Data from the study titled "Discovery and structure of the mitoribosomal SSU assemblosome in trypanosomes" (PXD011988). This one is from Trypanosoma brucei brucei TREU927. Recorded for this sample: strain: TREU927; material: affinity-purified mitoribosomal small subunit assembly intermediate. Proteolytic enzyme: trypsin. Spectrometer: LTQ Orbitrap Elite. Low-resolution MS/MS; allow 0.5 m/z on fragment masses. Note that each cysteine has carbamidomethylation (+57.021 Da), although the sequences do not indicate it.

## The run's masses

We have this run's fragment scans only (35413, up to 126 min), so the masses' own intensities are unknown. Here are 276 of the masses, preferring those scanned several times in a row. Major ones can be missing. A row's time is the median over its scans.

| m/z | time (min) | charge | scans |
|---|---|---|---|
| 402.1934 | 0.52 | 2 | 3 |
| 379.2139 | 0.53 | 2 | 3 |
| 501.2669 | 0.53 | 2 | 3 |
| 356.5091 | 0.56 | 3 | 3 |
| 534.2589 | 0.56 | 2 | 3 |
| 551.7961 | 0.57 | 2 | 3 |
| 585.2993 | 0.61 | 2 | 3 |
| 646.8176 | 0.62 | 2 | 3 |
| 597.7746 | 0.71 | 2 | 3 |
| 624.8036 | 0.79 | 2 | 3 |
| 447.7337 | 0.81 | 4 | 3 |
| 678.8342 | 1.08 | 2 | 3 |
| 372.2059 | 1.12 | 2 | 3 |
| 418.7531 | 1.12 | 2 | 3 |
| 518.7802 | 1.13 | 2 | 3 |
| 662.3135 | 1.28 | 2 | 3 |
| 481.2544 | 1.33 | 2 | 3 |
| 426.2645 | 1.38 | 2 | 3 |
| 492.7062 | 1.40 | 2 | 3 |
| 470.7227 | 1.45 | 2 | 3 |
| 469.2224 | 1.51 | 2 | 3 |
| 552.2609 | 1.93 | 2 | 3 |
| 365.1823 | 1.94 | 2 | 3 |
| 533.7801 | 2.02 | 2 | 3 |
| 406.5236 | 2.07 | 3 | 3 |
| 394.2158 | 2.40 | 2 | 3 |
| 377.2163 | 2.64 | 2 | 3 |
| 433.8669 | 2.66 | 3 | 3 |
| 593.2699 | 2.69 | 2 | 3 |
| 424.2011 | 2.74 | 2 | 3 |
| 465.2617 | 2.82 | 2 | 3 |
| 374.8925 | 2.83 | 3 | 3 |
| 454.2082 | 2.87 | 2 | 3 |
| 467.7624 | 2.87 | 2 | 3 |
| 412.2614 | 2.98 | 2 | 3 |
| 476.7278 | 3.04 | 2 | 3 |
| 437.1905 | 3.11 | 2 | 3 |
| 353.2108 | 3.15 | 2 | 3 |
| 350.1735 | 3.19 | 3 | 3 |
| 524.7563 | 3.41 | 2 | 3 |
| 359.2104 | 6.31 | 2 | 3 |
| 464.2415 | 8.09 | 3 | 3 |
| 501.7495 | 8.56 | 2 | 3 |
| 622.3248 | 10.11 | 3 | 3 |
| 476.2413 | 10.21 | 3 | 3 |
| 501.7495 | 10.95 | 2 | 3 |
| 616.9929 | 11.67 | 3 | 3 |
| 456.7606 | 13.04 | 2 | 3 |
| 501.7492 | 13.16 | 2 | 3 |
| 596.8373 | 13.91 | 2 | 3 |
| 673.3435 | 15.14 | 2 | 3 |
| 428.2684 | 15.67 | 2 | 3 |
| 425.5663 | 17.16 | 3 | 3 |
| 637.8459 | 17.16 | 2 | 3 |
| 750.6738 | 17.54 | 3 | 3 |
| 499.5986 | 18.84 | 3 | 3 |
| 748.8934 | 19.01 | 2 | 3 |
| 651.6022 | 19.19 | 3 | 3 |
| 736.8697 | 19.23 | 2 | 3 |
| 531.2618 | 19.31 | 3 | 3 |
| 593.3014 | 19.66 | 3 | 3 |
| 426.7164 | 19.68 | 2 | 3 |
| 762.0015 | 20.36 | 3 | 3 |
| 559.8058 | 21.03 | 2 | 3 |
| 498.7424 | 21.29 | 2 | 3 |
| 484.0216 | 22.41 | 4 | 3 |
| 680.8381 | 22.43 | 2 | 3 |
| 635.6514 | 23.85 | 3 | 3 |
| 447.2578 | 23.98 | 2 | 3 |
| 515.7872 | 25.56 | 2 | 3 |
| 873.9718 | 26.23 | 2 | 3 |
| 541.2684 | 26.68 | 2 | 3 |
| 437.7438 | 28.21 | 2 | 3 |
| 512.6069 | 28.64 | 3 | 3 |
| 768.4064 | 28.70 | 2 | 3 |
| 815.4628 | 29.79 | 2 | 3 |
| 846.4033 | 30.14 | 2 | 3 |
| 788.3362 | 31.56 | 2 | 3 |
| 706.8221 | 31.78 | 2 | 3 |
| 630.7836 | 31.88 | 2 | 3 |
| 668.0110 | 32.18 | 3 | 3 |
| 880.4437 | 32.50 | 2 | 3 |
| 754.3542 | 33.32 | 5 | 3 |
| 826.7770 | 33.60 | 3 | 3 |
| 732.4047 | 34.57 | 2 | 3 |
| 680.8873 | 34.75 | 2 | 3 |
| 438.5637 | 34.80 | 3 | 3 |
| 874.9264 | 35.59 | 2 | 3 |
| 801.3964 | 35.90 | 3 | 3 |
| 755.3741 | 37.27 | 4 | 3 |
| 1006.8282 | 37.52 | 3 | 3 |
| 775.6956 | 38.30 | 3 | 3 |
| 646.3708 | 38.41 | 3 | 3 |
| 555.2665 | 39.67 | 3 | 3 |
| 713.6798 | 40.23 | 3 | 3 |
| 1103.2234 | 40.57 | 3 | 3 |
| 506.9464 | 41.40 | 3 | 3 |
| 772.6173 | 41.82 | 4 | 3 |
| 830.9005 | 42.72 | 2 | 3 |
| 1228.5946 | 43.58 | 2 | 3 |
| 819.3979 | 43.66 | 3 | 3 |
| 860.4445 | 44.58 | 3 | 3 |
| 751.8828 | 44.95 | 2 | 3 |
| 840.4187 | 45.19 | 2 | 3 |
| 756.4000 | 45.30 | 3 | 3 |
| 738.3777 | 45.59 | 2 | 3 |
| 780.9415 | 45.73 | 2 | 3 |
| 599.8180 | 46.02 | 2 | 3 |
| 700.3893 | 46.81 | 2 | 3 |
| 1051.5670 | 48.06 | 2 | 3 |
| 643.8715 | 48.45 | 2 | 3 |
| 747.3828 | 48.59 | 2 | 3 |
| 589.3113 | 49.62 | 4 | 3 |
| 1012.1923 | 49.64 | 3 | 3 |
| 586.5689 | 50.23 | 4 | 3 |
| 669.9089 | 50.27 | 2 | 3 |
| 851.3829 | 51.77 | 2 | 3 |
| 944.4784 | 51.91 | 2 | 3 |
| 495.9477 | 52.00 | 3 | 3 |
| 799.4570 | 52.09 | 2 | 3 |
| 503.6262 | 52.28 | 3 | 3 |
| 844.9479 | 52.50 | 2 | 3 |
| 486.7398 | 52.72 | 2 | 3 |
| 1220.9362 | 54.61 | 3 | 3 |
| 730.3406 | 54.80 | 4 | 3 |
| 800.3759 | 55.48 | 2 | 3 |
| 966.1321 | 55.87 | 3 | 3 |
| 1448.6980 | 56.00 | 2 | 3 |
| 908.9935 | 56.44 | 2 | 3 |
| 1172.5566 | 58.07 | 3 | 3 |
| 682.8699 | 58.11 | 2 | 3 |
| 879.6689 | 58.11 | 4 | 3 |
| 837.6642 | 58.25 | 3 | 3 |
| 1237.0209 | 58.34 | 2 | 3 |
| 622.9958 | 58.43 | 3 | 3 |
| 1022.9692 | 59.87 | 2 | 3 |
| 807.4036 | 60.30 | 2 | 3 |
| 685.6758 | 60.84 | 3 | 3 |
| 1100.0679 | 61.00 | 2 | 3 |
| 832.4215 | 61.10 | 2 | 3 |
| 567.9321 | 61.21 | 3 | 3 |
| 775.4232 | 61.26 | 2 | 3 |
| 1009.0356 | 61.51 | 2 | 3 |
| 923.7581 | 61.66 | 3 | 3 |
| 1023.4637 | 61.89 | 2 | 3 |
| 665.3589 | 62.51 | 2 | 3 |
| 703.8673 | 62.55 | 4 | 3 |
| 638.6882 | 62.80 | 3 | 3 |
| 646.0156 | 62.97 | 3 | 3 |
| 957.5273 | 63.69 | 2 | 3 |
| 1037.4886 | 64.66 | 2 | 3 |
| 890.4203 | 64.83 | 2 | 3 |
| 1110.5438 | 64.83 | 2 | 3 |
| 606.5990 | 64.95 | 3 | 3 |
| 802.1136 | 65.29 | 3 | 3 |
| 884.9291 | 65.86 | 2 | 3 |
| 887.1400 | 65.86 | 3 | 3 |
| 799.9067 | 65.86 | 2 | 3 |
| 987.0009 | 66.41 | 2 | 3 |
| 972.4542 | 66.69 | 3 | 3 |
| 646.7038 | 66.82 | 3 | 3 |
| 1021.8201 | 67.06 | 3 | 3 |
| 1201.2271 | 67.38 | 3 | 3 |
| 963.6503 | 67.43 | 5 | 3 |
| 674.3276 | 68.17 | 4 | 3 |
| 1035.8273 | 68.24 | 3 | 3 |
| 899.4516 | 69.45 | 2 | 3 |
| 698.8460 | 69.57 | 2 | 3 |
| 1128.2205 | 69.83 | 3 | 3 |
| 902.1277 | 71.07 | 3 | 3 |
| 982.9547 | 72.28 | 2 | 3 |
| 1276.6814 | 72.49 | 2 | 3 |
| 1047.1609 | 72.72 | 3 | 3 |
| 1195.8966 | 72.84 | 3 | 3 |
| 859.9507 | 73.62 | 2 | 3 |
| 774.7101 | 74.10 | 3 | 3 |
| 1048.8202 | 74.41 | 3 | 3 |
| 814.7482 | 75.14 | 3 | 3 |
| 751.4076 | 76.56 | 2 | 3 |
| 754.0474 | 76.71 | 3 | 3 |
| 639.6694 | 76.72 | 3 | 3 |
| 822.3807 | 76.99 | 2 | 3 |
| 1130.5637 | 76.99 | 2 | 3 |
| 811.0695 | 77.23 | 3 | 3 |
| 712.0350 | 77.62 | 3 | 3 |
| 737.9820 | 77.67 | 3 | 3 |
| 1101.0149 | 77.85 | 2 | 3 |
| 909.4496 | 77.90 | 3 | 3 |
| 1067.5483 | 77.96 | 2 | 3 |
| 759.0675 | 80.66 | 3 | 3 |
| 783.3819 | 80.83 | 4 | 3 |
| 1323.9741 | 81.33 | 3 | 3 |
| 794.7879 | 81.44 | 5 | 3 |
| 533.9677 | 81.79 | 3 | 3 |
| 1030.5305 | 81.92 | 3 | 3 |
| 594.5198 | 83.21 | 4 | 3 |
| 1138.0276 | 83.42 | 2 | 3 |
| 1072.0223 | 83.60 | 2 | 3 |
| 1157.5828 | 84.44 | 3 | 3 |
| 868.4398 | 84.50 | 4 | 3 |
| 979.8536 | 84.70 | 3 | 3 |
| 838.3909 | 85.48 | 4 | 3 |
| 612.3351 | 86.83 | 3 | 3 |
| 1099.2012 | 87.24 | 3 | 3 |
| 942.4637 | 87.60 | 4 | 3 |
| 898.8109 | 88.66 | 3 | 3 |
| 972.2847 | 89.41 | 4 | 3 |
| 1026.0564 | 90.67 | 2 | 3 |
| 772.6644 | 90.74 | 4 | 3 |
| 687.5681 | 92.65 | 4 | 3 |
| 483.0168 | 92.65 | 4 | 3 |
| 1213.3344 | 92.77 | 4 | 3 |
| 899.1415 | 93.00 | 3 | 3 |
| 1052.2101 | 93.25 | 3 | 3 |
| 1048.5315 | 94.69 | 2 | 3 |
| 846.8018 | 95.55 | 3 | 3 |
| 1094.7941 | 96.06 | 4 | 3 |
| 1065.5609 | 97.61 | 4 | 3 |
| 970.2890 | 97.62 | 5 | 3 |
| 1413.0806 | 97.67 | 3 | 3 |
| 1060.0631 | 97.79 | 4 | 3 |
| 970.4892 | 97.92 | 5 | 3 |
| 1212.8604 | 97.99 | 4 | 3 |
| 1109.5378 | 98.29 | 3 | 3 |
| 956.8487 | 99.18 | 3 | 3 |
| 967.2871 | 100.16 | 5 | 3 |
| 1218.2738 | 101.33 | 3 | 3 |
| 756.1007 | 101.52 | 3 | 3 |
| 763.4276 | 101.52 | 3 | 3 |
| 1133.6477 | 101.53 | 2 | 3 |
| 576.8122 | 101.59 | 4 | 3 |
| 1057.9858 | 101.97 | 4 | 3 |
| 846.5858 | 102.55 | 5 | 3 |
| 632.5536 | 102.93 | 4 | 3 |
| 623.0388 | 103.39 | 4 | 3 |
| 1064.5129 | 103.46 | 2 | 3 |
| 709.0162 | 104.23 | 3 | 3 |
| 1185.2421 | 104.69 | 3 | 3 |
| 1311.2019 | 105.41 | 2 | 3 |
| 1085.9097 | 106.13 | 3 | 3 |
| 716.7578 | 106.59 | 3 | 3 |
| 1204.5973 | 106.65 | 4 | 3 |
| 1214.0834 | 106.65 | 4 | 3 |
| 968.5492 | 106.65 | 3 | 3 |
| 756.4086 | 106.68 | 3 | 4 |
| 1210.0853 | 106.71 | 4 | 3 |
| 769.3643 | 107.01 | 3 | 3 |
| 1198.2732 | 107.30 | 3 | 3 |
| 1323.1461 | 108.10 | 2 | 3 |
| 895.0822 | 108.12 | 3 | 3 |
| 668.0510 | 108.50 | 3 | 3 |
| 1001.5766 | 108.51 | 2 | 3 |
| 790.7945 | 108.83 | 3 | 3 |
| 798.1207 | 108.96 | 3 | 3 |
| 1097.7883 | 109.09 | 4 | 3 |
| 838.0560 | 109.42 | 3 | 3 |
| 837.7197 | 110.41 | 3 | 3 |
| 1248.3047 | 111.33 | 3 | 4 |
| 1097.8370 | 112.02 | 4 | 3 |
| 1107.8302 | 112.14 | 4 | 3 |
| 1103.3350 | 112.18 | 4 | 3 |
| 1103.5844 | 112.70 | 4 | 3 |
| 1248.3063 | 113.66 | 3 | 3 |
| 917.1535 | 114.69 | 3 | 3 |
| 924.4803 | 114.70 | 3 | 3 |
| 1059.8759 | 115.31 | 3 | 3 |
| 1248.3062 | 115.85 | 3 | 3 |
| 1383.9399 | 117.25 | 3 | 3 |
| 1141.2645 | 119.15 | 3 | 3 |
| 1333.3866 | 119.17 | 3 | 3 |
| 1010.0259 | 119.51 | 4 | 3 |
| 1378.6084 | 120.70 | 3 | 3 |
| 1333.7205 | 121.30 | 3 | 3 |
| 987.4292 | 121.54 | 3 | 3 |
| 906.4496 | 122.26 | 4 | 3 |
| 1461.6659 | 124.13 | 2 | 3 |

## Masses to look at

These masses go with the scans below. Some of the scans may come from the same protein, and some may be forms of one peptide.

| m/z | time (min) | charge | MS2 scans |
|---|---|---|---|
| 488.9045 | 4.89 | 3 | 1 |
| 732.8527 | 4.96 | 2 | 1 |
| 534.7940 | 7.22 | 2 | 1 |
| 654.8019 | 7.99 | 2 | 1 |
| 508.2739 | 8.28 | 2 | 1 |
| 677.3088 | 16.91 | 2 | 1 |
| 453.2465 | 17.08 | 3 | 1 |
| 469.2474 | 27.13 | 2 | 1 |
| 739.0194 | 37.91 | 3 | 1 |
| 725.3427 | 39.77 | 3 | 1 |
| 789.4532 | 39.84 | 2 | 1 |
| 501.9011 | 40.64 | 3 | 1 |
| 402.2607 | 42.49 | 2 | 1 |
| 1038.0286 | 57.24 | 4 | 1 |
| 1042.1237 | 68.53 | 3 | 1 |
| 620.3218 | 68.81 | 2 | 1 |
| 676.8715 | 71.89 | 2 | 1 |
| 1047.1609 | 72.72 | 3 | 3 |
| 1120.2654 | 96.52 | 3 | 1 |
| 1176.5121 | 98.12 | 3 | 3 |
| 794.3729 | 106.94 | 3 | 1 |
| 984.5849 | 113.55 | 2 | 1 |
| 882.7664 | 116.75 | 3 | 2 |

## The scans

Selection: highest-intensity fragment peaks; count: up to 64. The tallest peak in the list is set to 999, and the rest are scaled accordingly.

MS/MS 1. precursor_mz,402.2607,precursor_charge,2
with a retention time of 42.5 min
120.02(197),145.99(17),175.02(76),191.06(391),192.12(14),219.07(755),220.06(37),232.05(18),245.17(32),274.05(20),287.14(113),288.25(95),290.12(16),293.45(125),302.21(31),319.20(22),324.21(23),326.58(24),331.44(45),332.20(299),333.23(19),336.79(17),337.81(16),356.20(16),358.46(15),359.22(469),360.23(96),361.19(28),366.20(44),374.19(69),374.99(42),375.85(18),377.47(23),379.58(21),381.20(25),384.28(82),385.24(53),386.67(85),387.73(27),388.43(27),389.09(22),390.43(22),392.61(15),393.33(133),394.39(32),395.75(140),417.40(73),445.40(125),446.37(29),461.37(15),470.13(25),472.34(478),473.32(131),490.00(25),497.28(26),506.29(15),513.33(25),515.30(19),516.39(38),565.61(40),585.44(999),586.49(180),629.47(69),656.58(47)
Peak assignments:
585.44	y5
219.07	b2
472.34	y4
359.22	y3
191.06	a2
332.20	b3
586.49	y5+i
393.33	prec-H2O^2
473.32	y4+i
293.45	y5^2
445.40	b4
360.23	y3+i
288.25	y2
629.47	b6
516.39	b5
446.37	b4+i
ID: FALLAIR (prob. 0.99)

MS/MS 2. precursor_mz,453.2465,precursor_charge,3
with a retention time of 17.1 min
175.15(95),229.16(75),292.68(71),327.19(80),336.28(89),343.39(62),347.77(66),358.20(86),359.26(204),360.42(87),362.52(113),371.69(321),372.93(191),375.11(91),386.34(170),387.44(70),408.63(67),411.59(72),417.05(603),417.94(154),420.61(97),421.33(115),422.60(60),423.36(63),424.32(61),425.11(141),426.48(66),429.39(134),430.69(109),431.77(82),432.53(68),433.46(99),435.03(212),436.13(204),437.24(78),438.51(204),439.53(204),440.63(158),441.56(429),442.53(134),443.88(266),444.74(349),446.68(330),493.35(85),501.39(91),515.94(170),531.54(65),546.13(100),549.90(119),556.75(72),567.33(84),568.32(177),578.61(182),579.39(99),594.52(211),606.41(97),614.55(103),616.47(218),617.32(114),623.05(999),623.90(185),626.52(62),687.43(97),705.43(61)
Peak assignments:
623.05	y11^2
371.69	b7^2
616.47	y5
594.52	y10^2
429.39	b8^2
549.90	b10^2
617.32	y5+i
687.43	y6
606.41	b11^2
501.39	y4
336.28	b6^2
493.35	b9^2
327.19	b3
292.68	b5^2
ID: LGRPCSADQLLK (prob. 0.99)

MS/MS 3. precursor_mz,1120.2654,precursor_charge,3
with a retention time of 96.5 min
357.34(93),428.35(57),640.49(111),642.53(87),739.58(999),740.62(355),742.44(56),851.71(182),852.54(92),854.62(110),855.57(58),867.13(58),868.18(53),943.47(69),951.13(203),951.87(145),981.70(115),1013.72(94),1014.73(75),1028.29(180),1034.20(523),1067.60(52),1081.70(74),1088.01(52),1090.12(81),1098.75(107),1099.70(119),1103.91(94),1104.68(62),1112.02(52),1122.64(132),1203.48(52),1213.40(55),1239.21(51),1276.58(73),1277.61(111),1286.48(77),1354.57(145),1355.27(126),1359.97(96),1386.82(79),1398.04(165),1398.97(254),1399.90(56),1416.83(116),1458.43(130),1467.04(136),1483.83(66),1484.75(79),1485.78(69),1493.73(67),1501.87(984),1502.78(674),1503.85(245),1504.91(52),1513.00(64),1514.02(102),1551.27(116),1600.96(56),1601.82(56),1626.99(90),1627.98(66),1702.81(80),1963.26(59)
Peak assignments:
1398.04	y13
1354.57	y26^2
981.70	b18^2
1013.72	y9
357.34	y3
1626.99	y15
642.53	y6
1286.48	b12
1014.73	y9+i
1276.58	y24^2
1627.98	y15+i
1513.00	y14
867.13	b16^2
428.35	y4
ID: FLPFFGVNAGHVGYLLNDPSTVEELLTAPLK (prob. 0.90)

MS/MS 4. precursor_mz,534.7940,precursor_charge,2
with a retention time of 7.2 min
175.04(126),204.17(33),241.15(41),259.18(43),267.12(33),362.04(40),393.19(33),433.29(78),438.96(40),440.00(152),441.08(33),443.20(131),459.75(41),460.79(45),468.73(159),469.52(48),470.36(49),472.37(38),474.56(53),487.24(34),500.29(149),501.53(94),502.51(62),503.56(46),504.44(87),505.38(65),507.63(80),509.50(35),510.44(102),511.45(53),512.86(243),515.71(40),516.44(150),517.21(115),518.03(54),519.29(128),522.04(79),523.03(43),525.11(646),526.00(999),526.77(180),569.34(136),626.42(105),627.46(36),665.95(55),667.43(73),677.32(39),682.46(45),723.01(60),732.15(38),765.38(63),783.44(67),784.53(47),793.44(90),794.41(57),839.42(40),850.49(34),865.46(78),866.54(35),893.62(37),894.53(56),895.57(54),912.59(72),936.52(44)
Peak assignments:
526.00	prec-H2O^2
468.73	b10^2
443.20	y5
626.42	b6
865.46	b9
912.59	y10
894.53	y10-H2O
936.52	b10
627.46	b6+i
866.54	b9+i
204.17	y2
ID: RPASTLPAAAN (prob. 0.95)

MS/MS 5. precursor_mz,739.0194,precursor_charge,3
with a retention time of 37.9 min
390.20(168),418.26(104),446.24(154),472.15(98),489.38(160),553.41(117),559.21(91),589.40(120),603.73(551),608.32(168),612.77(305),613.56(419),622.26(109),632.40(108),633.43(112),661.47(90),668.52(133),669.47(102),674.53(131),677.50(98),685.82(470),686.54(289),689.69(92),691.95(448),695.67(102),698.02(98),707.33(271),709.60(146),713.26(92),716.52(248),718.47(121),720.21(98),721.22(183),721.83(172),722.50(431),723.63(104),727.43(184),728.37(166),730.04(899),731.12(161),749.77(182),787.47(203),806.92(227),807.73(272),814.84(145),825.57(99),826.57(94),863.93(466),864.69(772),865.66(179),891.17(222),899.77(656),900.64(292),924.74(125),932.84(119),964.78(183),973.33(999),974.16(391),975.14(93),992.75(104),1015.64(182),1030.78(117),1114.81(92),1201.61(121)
Peak assignments:
973.33	y18^2
899.77	y17^2
863.93	y16^2
691.95	y19^3
612.77	y11^2
707.33	b14^2
806.92	y15^2
721.22	y13^2
489.38	b5
674.53	y6
718.47	b7
932.84	b18^2
418.26	b4
677.50	y12^2
ID: AAQFANN[Deamidated]GSEPPDLQHSVFGK (prob. 0.85)

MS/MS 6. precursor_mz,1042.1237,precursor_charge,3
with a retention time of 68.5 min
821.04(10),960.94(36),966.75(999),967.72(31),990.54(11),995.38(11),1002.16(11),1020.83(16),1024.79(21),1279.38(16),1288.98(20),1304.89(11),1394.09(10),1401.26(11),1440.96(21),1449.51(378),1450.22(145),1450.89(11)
Peak assignments: -
ID: none found

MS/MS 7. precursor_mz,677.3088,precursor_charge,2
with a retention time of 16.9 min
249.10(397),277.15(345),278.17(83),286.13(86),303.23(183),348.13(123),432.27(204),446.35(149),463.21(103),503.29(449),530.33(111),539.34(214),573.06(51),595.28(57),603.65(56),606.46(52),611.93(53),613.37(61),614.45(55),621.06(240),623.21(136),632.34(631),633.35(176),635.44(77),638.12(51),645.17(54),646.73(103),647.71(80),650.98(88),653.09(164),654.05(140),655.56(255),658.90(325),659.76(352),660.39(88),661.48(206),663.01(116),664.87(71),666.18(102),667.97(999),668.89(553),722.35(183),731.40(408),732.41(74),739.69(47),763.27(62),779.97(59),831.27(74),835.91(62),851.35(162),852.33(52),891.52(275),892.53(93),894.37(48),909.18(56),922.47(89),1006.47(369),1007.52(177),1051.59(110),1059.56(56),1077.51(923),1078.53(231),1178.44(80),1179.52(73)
Peak assignments:
667.97	prec-H2O^2
1077.51	y9
632.34	y5
503.29	y4
731.40	y6
249.10	a2
1006.47	y8
277.15	b2
891.52	y7
621.06	y10^2
1078.53	y9+i
539.34	y9^2
432.27	y3
303.23	y2
722.35	b6
1007.52	y8+i
633.35	y5+i
851.35	b7
446.35	y7^2
623.21	b5
348.13	b3
530.33	y9-H2O^2
1051.59	b9
463.21	b4
892.53	y7+i
922.47	b8
286.13	y2-NH3
732.41	y6+i
1179.52	b10
595.28	a5
1059.56	y9-H2O
611.93	y10-H2O^2
852.33	b7+i
894.37	a8
ID: LYADCVEAEQR (prob. 0.99)

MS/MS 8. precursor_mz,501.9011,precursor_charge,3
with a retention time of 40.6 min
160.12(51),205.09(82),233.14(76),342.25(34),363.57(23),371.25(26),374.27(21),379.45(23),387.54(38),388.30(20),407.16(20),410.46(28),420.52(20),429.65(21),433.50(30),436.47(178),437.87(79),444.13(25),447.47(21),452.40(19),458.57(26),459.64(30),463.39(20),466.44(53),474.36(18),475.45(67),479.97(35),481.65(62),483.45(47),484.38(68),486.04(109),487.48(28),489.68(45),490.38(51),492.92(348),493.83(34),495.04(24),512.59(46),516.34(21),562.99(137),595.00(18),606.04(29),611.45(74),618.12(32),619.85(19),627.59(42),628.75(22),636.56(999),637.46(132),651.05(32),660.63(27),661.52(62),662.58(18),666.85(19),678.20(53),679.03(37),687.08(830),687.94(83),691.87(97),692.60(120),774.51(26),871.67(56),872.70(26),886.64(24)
Peak assignments:
636.56	y10^2
687.08	y11^2
562.99	y9^2
205.09	a2
233.14	b2
611.45	y5
512.59	y8^2
886.64	y7
447.47	b7^2
ID: MTFTHFQGFMTR (prob. 0.99)

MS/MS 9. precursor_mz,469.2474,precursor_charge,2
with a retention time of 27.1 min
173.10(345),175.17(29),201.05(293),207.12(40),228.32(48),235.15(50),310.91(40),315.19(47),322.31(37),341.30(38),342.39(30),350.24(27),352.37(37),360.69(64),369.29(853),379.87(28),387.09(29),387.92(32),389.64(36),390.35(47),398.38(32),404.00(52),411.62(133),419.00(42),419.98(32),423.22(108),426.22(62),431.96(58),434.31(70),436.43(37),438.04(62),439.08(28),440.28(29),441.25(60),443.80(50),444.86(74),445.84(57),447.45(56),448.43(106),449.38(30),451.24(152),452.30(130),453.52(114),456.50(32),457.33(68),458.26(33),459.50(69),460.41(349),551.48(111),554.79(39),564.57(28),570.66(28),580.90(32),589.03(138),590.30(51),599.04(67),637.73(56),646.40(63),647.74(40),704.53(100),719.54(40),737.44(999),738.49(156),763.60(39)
Peak assignments:
737.44	y5
369.29	y5^2 or b3-H2O
460.41	prec-H2O^2
173.10	a2
201.05	b2
738.49	y5+i
551.48	y4
423.22	y3
322.31	y2
175.17	y1
387.09	b3
ID: TVWQTFR (prob. 0.85)

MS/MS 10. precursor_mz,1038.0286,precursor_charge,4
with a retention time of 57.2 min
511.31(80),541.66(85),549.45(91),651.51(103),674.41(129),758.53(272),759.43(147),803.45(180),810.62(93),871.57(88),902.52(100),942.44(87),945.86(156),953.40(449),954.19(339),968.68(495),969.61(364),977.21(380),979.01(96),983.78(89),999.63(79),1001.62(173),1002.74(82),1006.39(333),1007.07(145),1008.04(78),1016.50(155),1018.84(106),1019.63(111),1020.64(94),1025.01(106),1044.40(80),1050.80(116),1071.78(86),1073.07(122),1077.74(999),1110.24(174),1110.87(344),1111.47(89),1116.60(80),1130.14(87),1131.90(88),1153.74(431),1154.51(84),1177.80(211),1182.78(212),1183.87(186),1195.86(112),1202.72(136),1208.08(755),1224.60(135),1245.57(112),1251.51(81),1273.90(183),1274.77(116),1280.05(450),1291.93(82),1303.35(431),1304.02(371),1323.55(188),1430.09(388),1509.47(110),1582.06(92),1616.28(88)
Peak assignments:
1208.08	y33^3
968.68	y8
953.40	y26^3
1303.35	y36^3
1153.74	y32^3
977.21	y27^3
969.61	y8+i
758.53	y6
1182.78	y10
1323.55	y24^2
1183.87	y10+i
803.45	b7-NH3
1001.62	b9-NH3
759.43	y6+i
1202.72	b11-H2O
674.41	b6-NH3
1073.07	y19^2
1050.80	b20-H2O^2
902.52	b8-NH3
1582.06	b30-H2O^2
871.57	y7
541.66	y9^2
511.31	b5-NH3
1116.60	b10-NH3
1044.40	y29^3
ID: QLASQYEVVDSAPDAQGMLNPRPGKPTDTLPIPFPNQR as its M+1 isotope (prob. 0.25); else QLASQYEVVDSAPDAQGMLNPRPGKPTDTLPIPFPN[Deamidated]QR (prob. 0.20); else QLASQYEVVDSAPDAQGMLN[Deamidated]PRPGKPTDTLPIPFPNQR (prob. 0.15); else QLASQYEVVDSAPDAQGMLNPRPGKPTDTLPIPFPNQ[Deamidated]R (prob. 0.10)

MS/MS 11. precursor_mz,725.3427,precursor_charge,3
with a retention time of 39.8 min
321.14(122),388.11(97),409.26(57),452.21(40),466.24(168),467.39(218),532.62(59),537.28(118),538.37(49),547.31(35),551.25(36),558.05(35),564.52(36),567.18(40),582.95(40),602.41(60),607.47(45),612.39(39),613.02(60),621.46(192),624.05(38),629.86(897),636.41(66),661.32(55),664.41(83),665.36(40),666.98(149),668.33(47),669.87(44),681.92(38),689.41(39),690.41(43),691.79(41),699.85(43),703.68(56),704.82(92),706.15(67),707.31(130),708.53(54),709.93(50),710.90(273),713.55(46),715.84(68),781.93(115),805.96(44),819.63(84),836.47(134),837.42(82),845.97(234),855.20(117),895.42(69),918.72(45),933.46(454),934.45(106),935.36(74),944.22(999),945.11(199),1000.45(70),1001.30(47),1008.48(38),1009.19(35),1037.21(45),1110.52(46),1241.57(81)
Peak assignments: -
ID: unidentified

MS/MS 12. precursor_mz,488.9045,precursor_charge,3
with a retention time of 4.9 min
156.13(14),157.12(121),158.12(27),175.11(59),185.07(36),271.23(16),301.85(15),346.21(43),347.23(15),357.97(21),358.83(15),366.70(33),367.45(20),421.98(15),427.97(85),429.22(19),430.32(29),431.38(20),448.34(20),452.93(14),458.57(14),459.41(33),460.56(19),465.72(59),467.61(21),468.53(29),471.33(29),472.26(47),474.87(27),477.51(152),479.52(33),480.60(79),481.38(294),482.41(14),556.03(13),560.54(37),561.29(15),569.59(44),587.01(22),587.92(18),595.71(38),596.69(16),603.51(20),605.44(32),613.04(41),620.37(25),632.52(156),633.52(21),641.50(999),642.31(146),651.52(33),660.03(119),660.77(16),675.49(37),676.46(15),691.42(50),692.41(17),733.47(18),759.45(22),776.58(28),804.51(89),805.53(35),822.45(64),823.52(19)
Peak assignments:
477.51	y4
660.03	b12^2
346.21	y3
366.70	b7^2
605.44	y5
ID: RFGGGQEQQMAQK (prob. 0.99)

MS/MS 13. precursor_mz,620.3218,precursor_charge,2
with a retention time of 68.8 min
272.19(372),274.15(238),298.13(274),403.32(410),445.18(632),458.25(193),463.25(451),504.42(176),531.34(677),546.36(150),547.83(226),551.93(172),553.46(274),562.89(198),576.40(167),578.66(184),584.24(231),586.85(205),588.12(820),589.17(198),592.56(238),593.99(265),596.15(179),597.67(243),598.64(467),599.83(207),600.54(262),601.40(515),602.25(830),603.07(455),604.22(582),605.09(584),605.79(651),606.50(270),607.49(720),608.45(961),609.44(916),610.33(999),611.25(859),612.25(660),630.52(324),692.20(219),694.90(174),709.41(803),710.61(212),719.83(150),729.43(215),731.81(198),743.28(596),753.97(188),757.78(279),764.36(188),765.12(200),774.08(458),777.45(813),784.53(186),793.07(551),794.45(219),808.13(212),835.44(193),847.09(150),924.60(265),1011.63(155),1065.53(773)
Peak assignments:
610.33	b5
777.45	y6
709.41	b6
1065.53	b9
531.34	y4
445.18	b4-H2O
463.25	b4
403.32	y3
630.52	y5
298.13	b3-H2O
924.60	y7
274.15	y2
710.61	b6+i
1011.63	y8
ID: [Acetyl]-SVSFFVQEVR (prob. 0.99)

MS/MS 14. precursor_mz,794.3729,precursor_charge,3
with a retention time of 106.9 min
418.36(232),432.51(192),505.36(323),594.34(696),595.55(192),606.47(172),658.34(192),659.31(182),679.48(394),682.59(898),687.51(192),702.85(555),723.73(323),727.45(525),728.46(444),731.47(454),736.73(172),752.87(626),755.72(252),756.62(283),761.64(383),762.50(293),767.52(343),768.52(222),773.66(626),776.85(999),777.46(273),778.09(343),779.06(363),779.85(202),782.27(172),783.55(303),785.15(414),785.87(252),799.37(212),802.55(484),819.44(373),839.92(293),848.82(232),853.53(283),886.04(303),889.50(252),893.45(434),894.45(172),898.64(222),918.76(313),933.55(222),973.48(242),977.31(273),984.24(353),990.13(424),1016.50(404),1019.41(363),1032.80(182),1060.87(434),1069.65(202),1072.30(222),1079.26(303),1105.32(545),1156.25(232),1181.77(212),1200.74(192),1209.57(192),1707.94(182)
Peak assignments: -
ID: not identified

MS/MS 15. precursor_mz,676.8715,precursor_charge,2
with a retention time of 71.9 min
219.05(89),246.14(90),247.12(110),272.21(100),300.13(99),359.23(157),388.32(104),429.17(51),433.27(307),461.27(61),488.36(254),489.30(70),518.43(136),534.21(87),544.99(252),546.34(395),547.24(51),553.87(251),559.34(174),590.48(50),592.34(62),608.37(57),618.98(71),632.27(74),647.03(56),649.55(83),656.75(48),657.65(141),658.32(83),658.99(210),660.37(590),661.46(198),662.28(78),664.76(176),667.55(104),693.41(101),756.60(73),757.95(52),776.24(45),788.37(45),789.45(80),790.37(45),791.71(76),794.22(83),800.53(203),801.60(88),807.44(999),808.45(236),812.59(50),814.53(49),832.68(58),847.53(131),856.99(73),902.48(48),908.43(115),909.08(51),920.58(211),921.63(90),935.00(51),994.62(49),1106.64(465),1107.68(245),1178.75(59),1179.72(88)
Peak assignments:
807.44	y7
660.37	y6
1106.64	y9
546.34	b4
433.27	b3
488.36	y4
544.99	y9-H2O^2
553.87	y9^2
808.45	y7+i
920.58	y8
661.46	y6+i
559.34	y5
359.23	y3
518.43	a4
847.53	b7-H2O
247.12	b2
693.41	b5
921.63	y8+i
246.14	y2
219.05	a2
789.45	y7-H2O
489.30	y4+i
1178.75	b10
547.24	b4+i
994.62	b8
902.48	y8-H2O
ID: FVWIFTAELAR (prob. 0.99)

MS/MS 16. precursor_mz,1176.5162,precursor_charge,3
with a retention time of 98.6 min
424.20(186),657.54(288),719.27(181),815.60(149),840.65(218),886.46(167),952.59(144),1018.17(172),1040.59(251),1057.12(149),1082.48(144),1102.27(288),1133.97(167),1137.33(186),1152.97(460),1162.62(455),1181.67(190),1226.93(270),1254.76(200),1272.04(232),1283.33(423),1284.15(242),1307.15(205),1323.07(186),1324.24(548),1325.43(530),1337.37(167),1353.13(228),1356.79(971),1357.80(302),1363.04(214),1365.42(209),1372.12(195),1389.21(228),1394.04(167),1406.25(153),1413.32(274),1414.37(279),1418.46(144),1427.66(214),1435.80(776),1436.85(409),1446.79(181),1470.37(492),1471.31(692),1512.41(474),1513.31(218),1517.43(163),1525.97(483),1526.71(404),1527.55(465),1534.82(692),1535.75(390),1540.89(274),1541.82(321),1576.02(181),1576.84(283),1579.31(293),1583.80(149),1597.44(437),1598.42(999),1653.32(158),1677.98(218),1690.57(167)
Peak assignments: -
ID: no reliable match

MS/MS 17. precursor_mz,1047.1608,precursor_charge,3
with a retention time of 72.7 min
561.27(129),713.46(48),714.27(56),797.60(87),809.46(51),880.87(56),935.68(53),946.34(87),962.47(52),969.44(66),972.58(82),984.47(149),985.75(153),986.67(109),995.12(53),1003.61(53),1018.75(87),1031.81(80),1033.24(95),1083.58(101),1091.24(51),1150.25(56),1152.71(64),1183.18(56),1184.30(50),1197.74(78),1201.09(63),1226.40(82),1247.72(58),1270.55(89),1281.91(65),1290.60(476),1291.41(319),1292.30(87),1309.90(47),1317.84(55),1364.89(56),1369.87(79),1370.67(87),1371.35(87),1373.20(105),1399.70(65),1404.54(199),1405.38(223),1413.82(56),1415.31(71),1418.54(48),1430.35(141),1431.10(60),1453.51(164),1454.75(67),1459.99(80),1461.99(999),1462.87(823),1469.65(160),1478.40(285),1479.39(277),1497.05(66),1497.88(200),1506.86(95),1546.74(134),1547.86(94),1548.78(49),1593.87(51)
Peak assignments: -
ID: not identified

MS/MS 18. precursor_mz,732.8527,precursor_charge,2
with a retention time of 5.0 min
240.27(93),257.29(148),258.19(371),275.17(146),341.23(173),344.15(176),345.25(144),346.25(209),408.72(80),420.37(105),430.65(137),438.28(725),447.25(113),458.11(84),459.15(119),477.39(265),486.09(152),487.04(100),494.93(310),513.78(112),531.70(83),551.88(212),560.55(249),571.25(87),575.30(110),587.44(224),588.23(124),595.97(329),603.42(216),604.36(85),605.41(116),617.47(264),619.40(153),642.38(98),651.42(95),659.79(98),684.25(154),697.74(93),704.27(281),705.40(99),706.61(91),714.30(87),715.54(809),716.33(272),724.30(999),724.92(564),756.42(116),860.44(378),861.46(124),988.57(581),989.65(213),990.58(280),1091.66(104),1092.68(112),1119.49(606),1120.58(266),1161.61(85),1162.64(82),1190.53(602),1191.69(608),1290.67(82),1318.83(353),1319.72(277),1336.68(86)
Same neutral mass as scan 12, in a different charge state and at about the same time. Recurring here: scan 12's y3, y4 and y5.
Peak assignments:
724.30	prec-H2O^2
1119.49	b10
1190.53	b11
988.57	b9
860.44	b8
1318.83	b12
595.97	b11^2
494.93	b9^2
990.58	y8
1319.72	b12+i
1120.58	b10+i
477.39	y4
587.44	y5-H2O
603.42	b6
989.65	b9+i
346.25	y3
344.15	b3-NH3
257.29	y2-H2O
275.17	y2
861.46	b8+i
605.41	y5
447.25	a5
714.30	b7-H2O
604.36	b6+i
1161.61	y11
1290.67	y12-H2O or a12
ID: RFGGGQEQQMAQK (prob. 0.99)

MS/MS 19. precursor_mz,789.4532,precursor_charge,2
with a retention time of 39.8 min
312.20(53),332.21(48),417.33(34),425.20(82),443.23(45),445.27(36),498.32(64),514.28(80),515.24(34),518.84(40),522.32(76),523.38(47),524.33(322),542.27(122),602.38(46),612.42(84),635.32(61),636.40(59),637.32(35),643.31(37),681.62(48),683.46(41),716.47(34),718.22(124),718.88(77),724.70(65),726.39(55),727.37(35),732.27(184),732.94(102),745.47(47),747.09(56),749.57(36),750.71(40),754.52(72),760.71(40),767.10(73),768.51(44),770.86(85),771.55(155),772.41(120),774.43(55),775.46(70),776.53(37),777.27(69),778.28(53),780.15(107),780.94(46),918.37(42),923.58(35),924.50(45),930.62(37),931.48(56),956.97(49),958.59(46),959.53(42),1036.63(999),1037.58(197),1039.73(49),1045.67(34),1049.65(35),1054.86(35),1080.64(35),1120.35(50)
Peak assignments:
1036.63	y10
524.33	b5-H2O
1037.58	y10+i
542.27	b5
732.94	y14^2
612.42	y5
425.20	b4-H2O
514.28	a5
754.52	y7
498.32	y4
443.23	b4
683.46	y6
518.84	y10^2
1080.64	b11
ID: LVETVPANAANPLLR (prob. 0.99)

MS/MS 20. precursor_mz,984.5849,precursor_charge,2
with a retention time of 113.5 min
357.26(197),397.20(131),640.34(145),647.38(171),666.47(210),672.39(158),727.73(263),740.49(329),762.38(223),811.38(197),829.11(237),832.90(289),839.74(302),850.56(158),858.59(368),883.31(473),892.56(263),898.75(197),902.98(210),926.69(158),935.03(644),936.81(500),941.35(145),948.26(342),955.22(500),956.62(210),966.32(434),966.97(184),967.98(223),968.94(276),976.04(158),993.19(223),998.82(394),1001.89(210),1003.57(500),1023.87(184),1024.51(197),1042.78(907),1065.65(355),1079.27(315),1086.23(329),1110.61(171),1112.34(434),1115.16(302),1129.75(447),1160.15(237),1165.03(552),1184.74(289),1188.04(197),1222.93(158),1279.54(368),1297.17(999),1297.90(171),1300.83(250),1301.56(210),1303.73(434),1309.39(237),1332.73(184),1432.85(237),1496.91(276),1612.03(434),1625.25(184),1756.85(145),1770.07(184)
Peak assignments:
1042.78	y9
1129.75	y10
1612.03	b15
858.59	y7
740.49	b7
839.74	b8
1496.91	b14
1432.85	y13
357.26	y3
1110.61	b11
672.39	y6
926.69	b9
ID: IVPLLGFVSALWTVDPLK (prob. 0.90)

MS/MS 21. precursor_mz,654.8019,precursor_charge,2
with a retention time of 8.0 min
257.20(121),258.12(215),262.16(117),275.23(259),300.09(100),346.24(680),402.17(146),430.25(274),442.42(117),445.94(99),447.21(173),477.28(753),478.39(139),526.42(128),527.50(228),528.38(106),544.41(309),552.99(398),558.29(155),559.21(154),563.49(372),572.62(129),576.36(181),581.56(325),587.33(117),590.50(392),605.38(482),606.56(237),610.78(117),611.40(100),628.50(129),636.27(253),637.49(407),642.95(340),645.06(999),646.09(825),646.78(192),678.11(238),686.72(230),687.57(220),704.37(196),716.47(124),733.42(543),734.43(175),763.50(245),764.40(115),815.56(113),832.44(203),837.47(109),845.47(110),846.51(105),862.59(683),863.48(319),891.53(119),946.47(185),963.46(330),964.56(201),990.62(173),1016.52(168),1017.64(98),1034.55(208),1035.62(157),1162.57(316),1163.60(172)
Compared with scan 18, the neutral mass is about 156.10 Da lighter. The peaks in common include scan 18's y2, y3, y4, y5 and y8. Moved by the same mass: that scan's b6 to 447.21 (b5 here), b8 to 704.37 (b7 here), b9 to 832.44 (b8 here), b10 to 963.46 (b9 here), b11 to 1034.55 (b10 here).
Peak assignments:
477.28	y4
862.59	y7
346.24	y3
733.42	y6
605.38	y5
552.99	y10^2
963.46	b9
581.56	y11^2
863.48	y7+i
1162.57	b11
430.25	b5-NH3
275.23	y2
606.56	y5+i
1034.55	b10
832.44	b8
964.56	b9+i
704.37	b7
946.47	b9-NH3
576.36	b6
734.43	y6+i
990.62	y8
447.21	b5
1163.60	b11+i
1016.52	b10-H2O
1035.62	b10+i
558.29	b6-H2O
478.39	y4+i
257.20	y2-H2O
587.33	y5-H2O
262.16	b3
845.47	y7-NH3
1017.64	b10-H2O+i
ID: FGGGQEQQMAQK (prob. 0.99)

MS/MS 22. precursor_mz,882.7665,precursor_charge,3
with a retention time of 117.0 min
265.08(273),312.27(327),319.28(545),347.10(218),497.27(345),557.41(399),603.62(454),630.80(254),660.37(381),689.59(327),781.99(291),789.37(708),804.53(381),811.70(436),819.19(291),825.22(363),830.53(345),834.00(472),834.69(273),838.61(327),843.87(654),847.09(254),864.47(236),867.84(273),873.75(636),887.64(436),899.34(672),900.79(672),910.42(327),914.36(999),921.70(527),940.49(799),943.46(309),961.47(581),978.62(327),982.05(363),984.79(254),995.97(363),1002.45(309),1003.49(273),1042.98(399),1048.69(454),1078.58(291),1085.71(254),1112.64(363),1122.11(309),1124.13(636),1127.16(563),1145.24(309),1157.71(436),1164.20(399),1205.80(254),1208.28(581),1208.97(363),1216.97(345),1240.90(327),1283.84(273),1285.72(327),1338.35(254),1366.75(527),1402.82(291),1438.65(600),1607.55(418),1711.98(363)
Peak assignments: -
ID: no reliable match

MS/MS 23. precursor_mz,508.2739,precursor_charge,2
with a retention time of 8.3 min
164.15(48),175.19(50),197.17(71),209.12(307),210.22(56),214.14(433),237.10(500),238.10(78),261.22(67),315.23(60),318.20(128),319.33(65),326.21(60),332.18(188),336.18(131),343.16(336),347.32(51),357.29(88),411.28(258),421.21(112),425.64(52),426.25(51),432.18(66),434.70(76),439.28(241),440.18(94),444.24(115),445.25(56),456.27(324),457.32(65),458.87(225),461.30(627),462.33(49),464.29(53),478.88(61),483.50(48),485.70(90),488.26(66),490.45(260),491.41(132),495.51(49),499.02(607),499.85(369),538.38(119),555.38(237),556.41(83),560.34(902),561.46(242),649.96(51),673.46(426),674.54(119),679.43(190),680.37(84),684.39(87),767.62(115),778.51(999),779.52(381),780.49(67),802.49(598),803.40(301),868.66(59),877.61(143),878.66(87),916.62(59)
Peak assignments:
560.34	y5
461.30	y4
499.02	prec-H2O^2
802.49	y7
214.14	b2
673.46	y6
343.16	b3
456.27	b4
803.40	y7+i
561.46	y5+i
439.28	b4-NH3
555.38	b5
458.87	y8^2
332.18	y3
674.54	y6+i
538.38	b5-NH3
444.24	y4-NH3
440.18	b4-NH3+i
684.39	b6
556.41	b5+i
197.17	b2-NH3
261.22	y2
457.32	b4+i
326.21	b3-NH3
916.62	y8
462.33	y4+i
ID: VNELVEANK (prob. 0.99)

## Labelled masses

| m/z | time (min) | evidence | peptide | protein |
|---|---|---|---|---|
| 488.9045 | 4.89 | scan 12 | RFGGGQEQQMAQK | Tb08.28A12.190 |
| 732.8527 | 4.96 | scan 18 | RFGGGQEQQMAQK | Tb08.28A12.190 |
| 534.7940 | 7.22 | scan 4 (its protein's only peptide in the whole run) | RPASTLPAAAN | Uncharacterized protein (Q388F3) (rests on one peptide) |
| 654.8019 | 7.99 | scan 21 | FGGGQEQQMAQK | Tb08.28A12.190 |
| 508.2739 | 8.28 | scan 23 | VNELVEANK | Optic atrophy 3 protein (OPA3) (Q384Y5) |
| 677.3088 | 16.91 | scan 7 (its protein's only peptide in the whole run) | LYADCVEAEQR | 30J2.20 (rests on one peptide) |
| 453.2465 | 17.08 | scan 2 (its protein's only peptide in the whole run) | LGRPCSADQLLK | Uncharacterized protein (Q38BM5) (rests on one peptide) |
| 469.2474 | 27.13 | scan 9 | TVWQTFR | Optic atrophy 3 protein (OPA3) (Q384Y5) |
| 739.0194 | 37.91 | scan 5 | AAQFANN[Deamidated]GSEPPDLQHSVFGK | Tb08.26N11.340 |
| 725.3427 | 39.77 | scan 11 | not assigned | - |
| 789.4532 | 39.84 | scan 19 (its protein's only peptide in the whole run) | LVETVPANAANPLLR | Tb08.28F14.260 (rests on one peptide) |
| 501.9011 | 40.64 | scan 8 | MTFTHFQGFMTR | Tb08.26N11.340 |
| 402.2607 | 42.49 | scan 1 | FALLAIR | Optic atrophy 3 protein (OPA3) (Q384Y5) |
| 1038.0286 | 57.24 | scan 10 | QLASQYEVVDSAPDAQGMLNPRPGKPTDTLPIPFPNQR as its M+1 isotope (only a guess) | Tb08.26N11.340, if the peptide is right |
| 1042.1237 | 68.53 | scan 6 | not assigned | - |
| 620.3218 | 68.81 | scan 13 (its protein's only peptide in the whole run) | [Acetyl]-SVSFFVQEVR | Uncharacterized protein (Q389Y7) (rests on one peptide) |
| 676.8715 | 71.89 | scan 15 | FVWIFTAELAR | Tb08.28A12.190 |
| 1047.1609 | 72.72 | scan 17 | not assigned | - |
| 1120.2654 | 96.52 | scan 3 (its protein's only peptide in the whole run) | FLPFFGVNAGHVGYLLNDPSTVEELLTAPLK | Tb07.27E10.300 (rests on one peptide) |
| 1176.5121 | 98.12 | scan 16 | not assigned | - |
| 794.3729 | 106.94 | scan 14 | not assigned | - |
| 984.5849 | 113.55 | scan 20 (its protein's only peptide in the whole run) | IVPLLGFVSALWTVDPLK | Uncharacterized protein (Q389P8) (rests on one peptide) |
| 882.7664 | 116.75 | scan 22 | not assigned | - |

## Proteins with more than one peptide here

- Scans 1, 9 and 23: 3 peptides of Optic atrophy 3 protein (OPA3) (Tb11.02.4680, Q384Y5). These scans cover residues 8-14, 128-134 and 196-204 of its 240 residues.
- Scans 5 and 8: 2 peptides of Cytochrome c1, heme protein, mitochondrial (Tb08.26N11.340, D6XKS6). These scans cover residues 52-63 and 106-126 of its 258 residues. Scan 10 may belong here too.
- Scans 12, 15, 18 and 21: 3 peptides of Uncharacterized protein (Tb08.28A12.190, Q57WL3). These scans cover residues 875-898 of its 905 residues.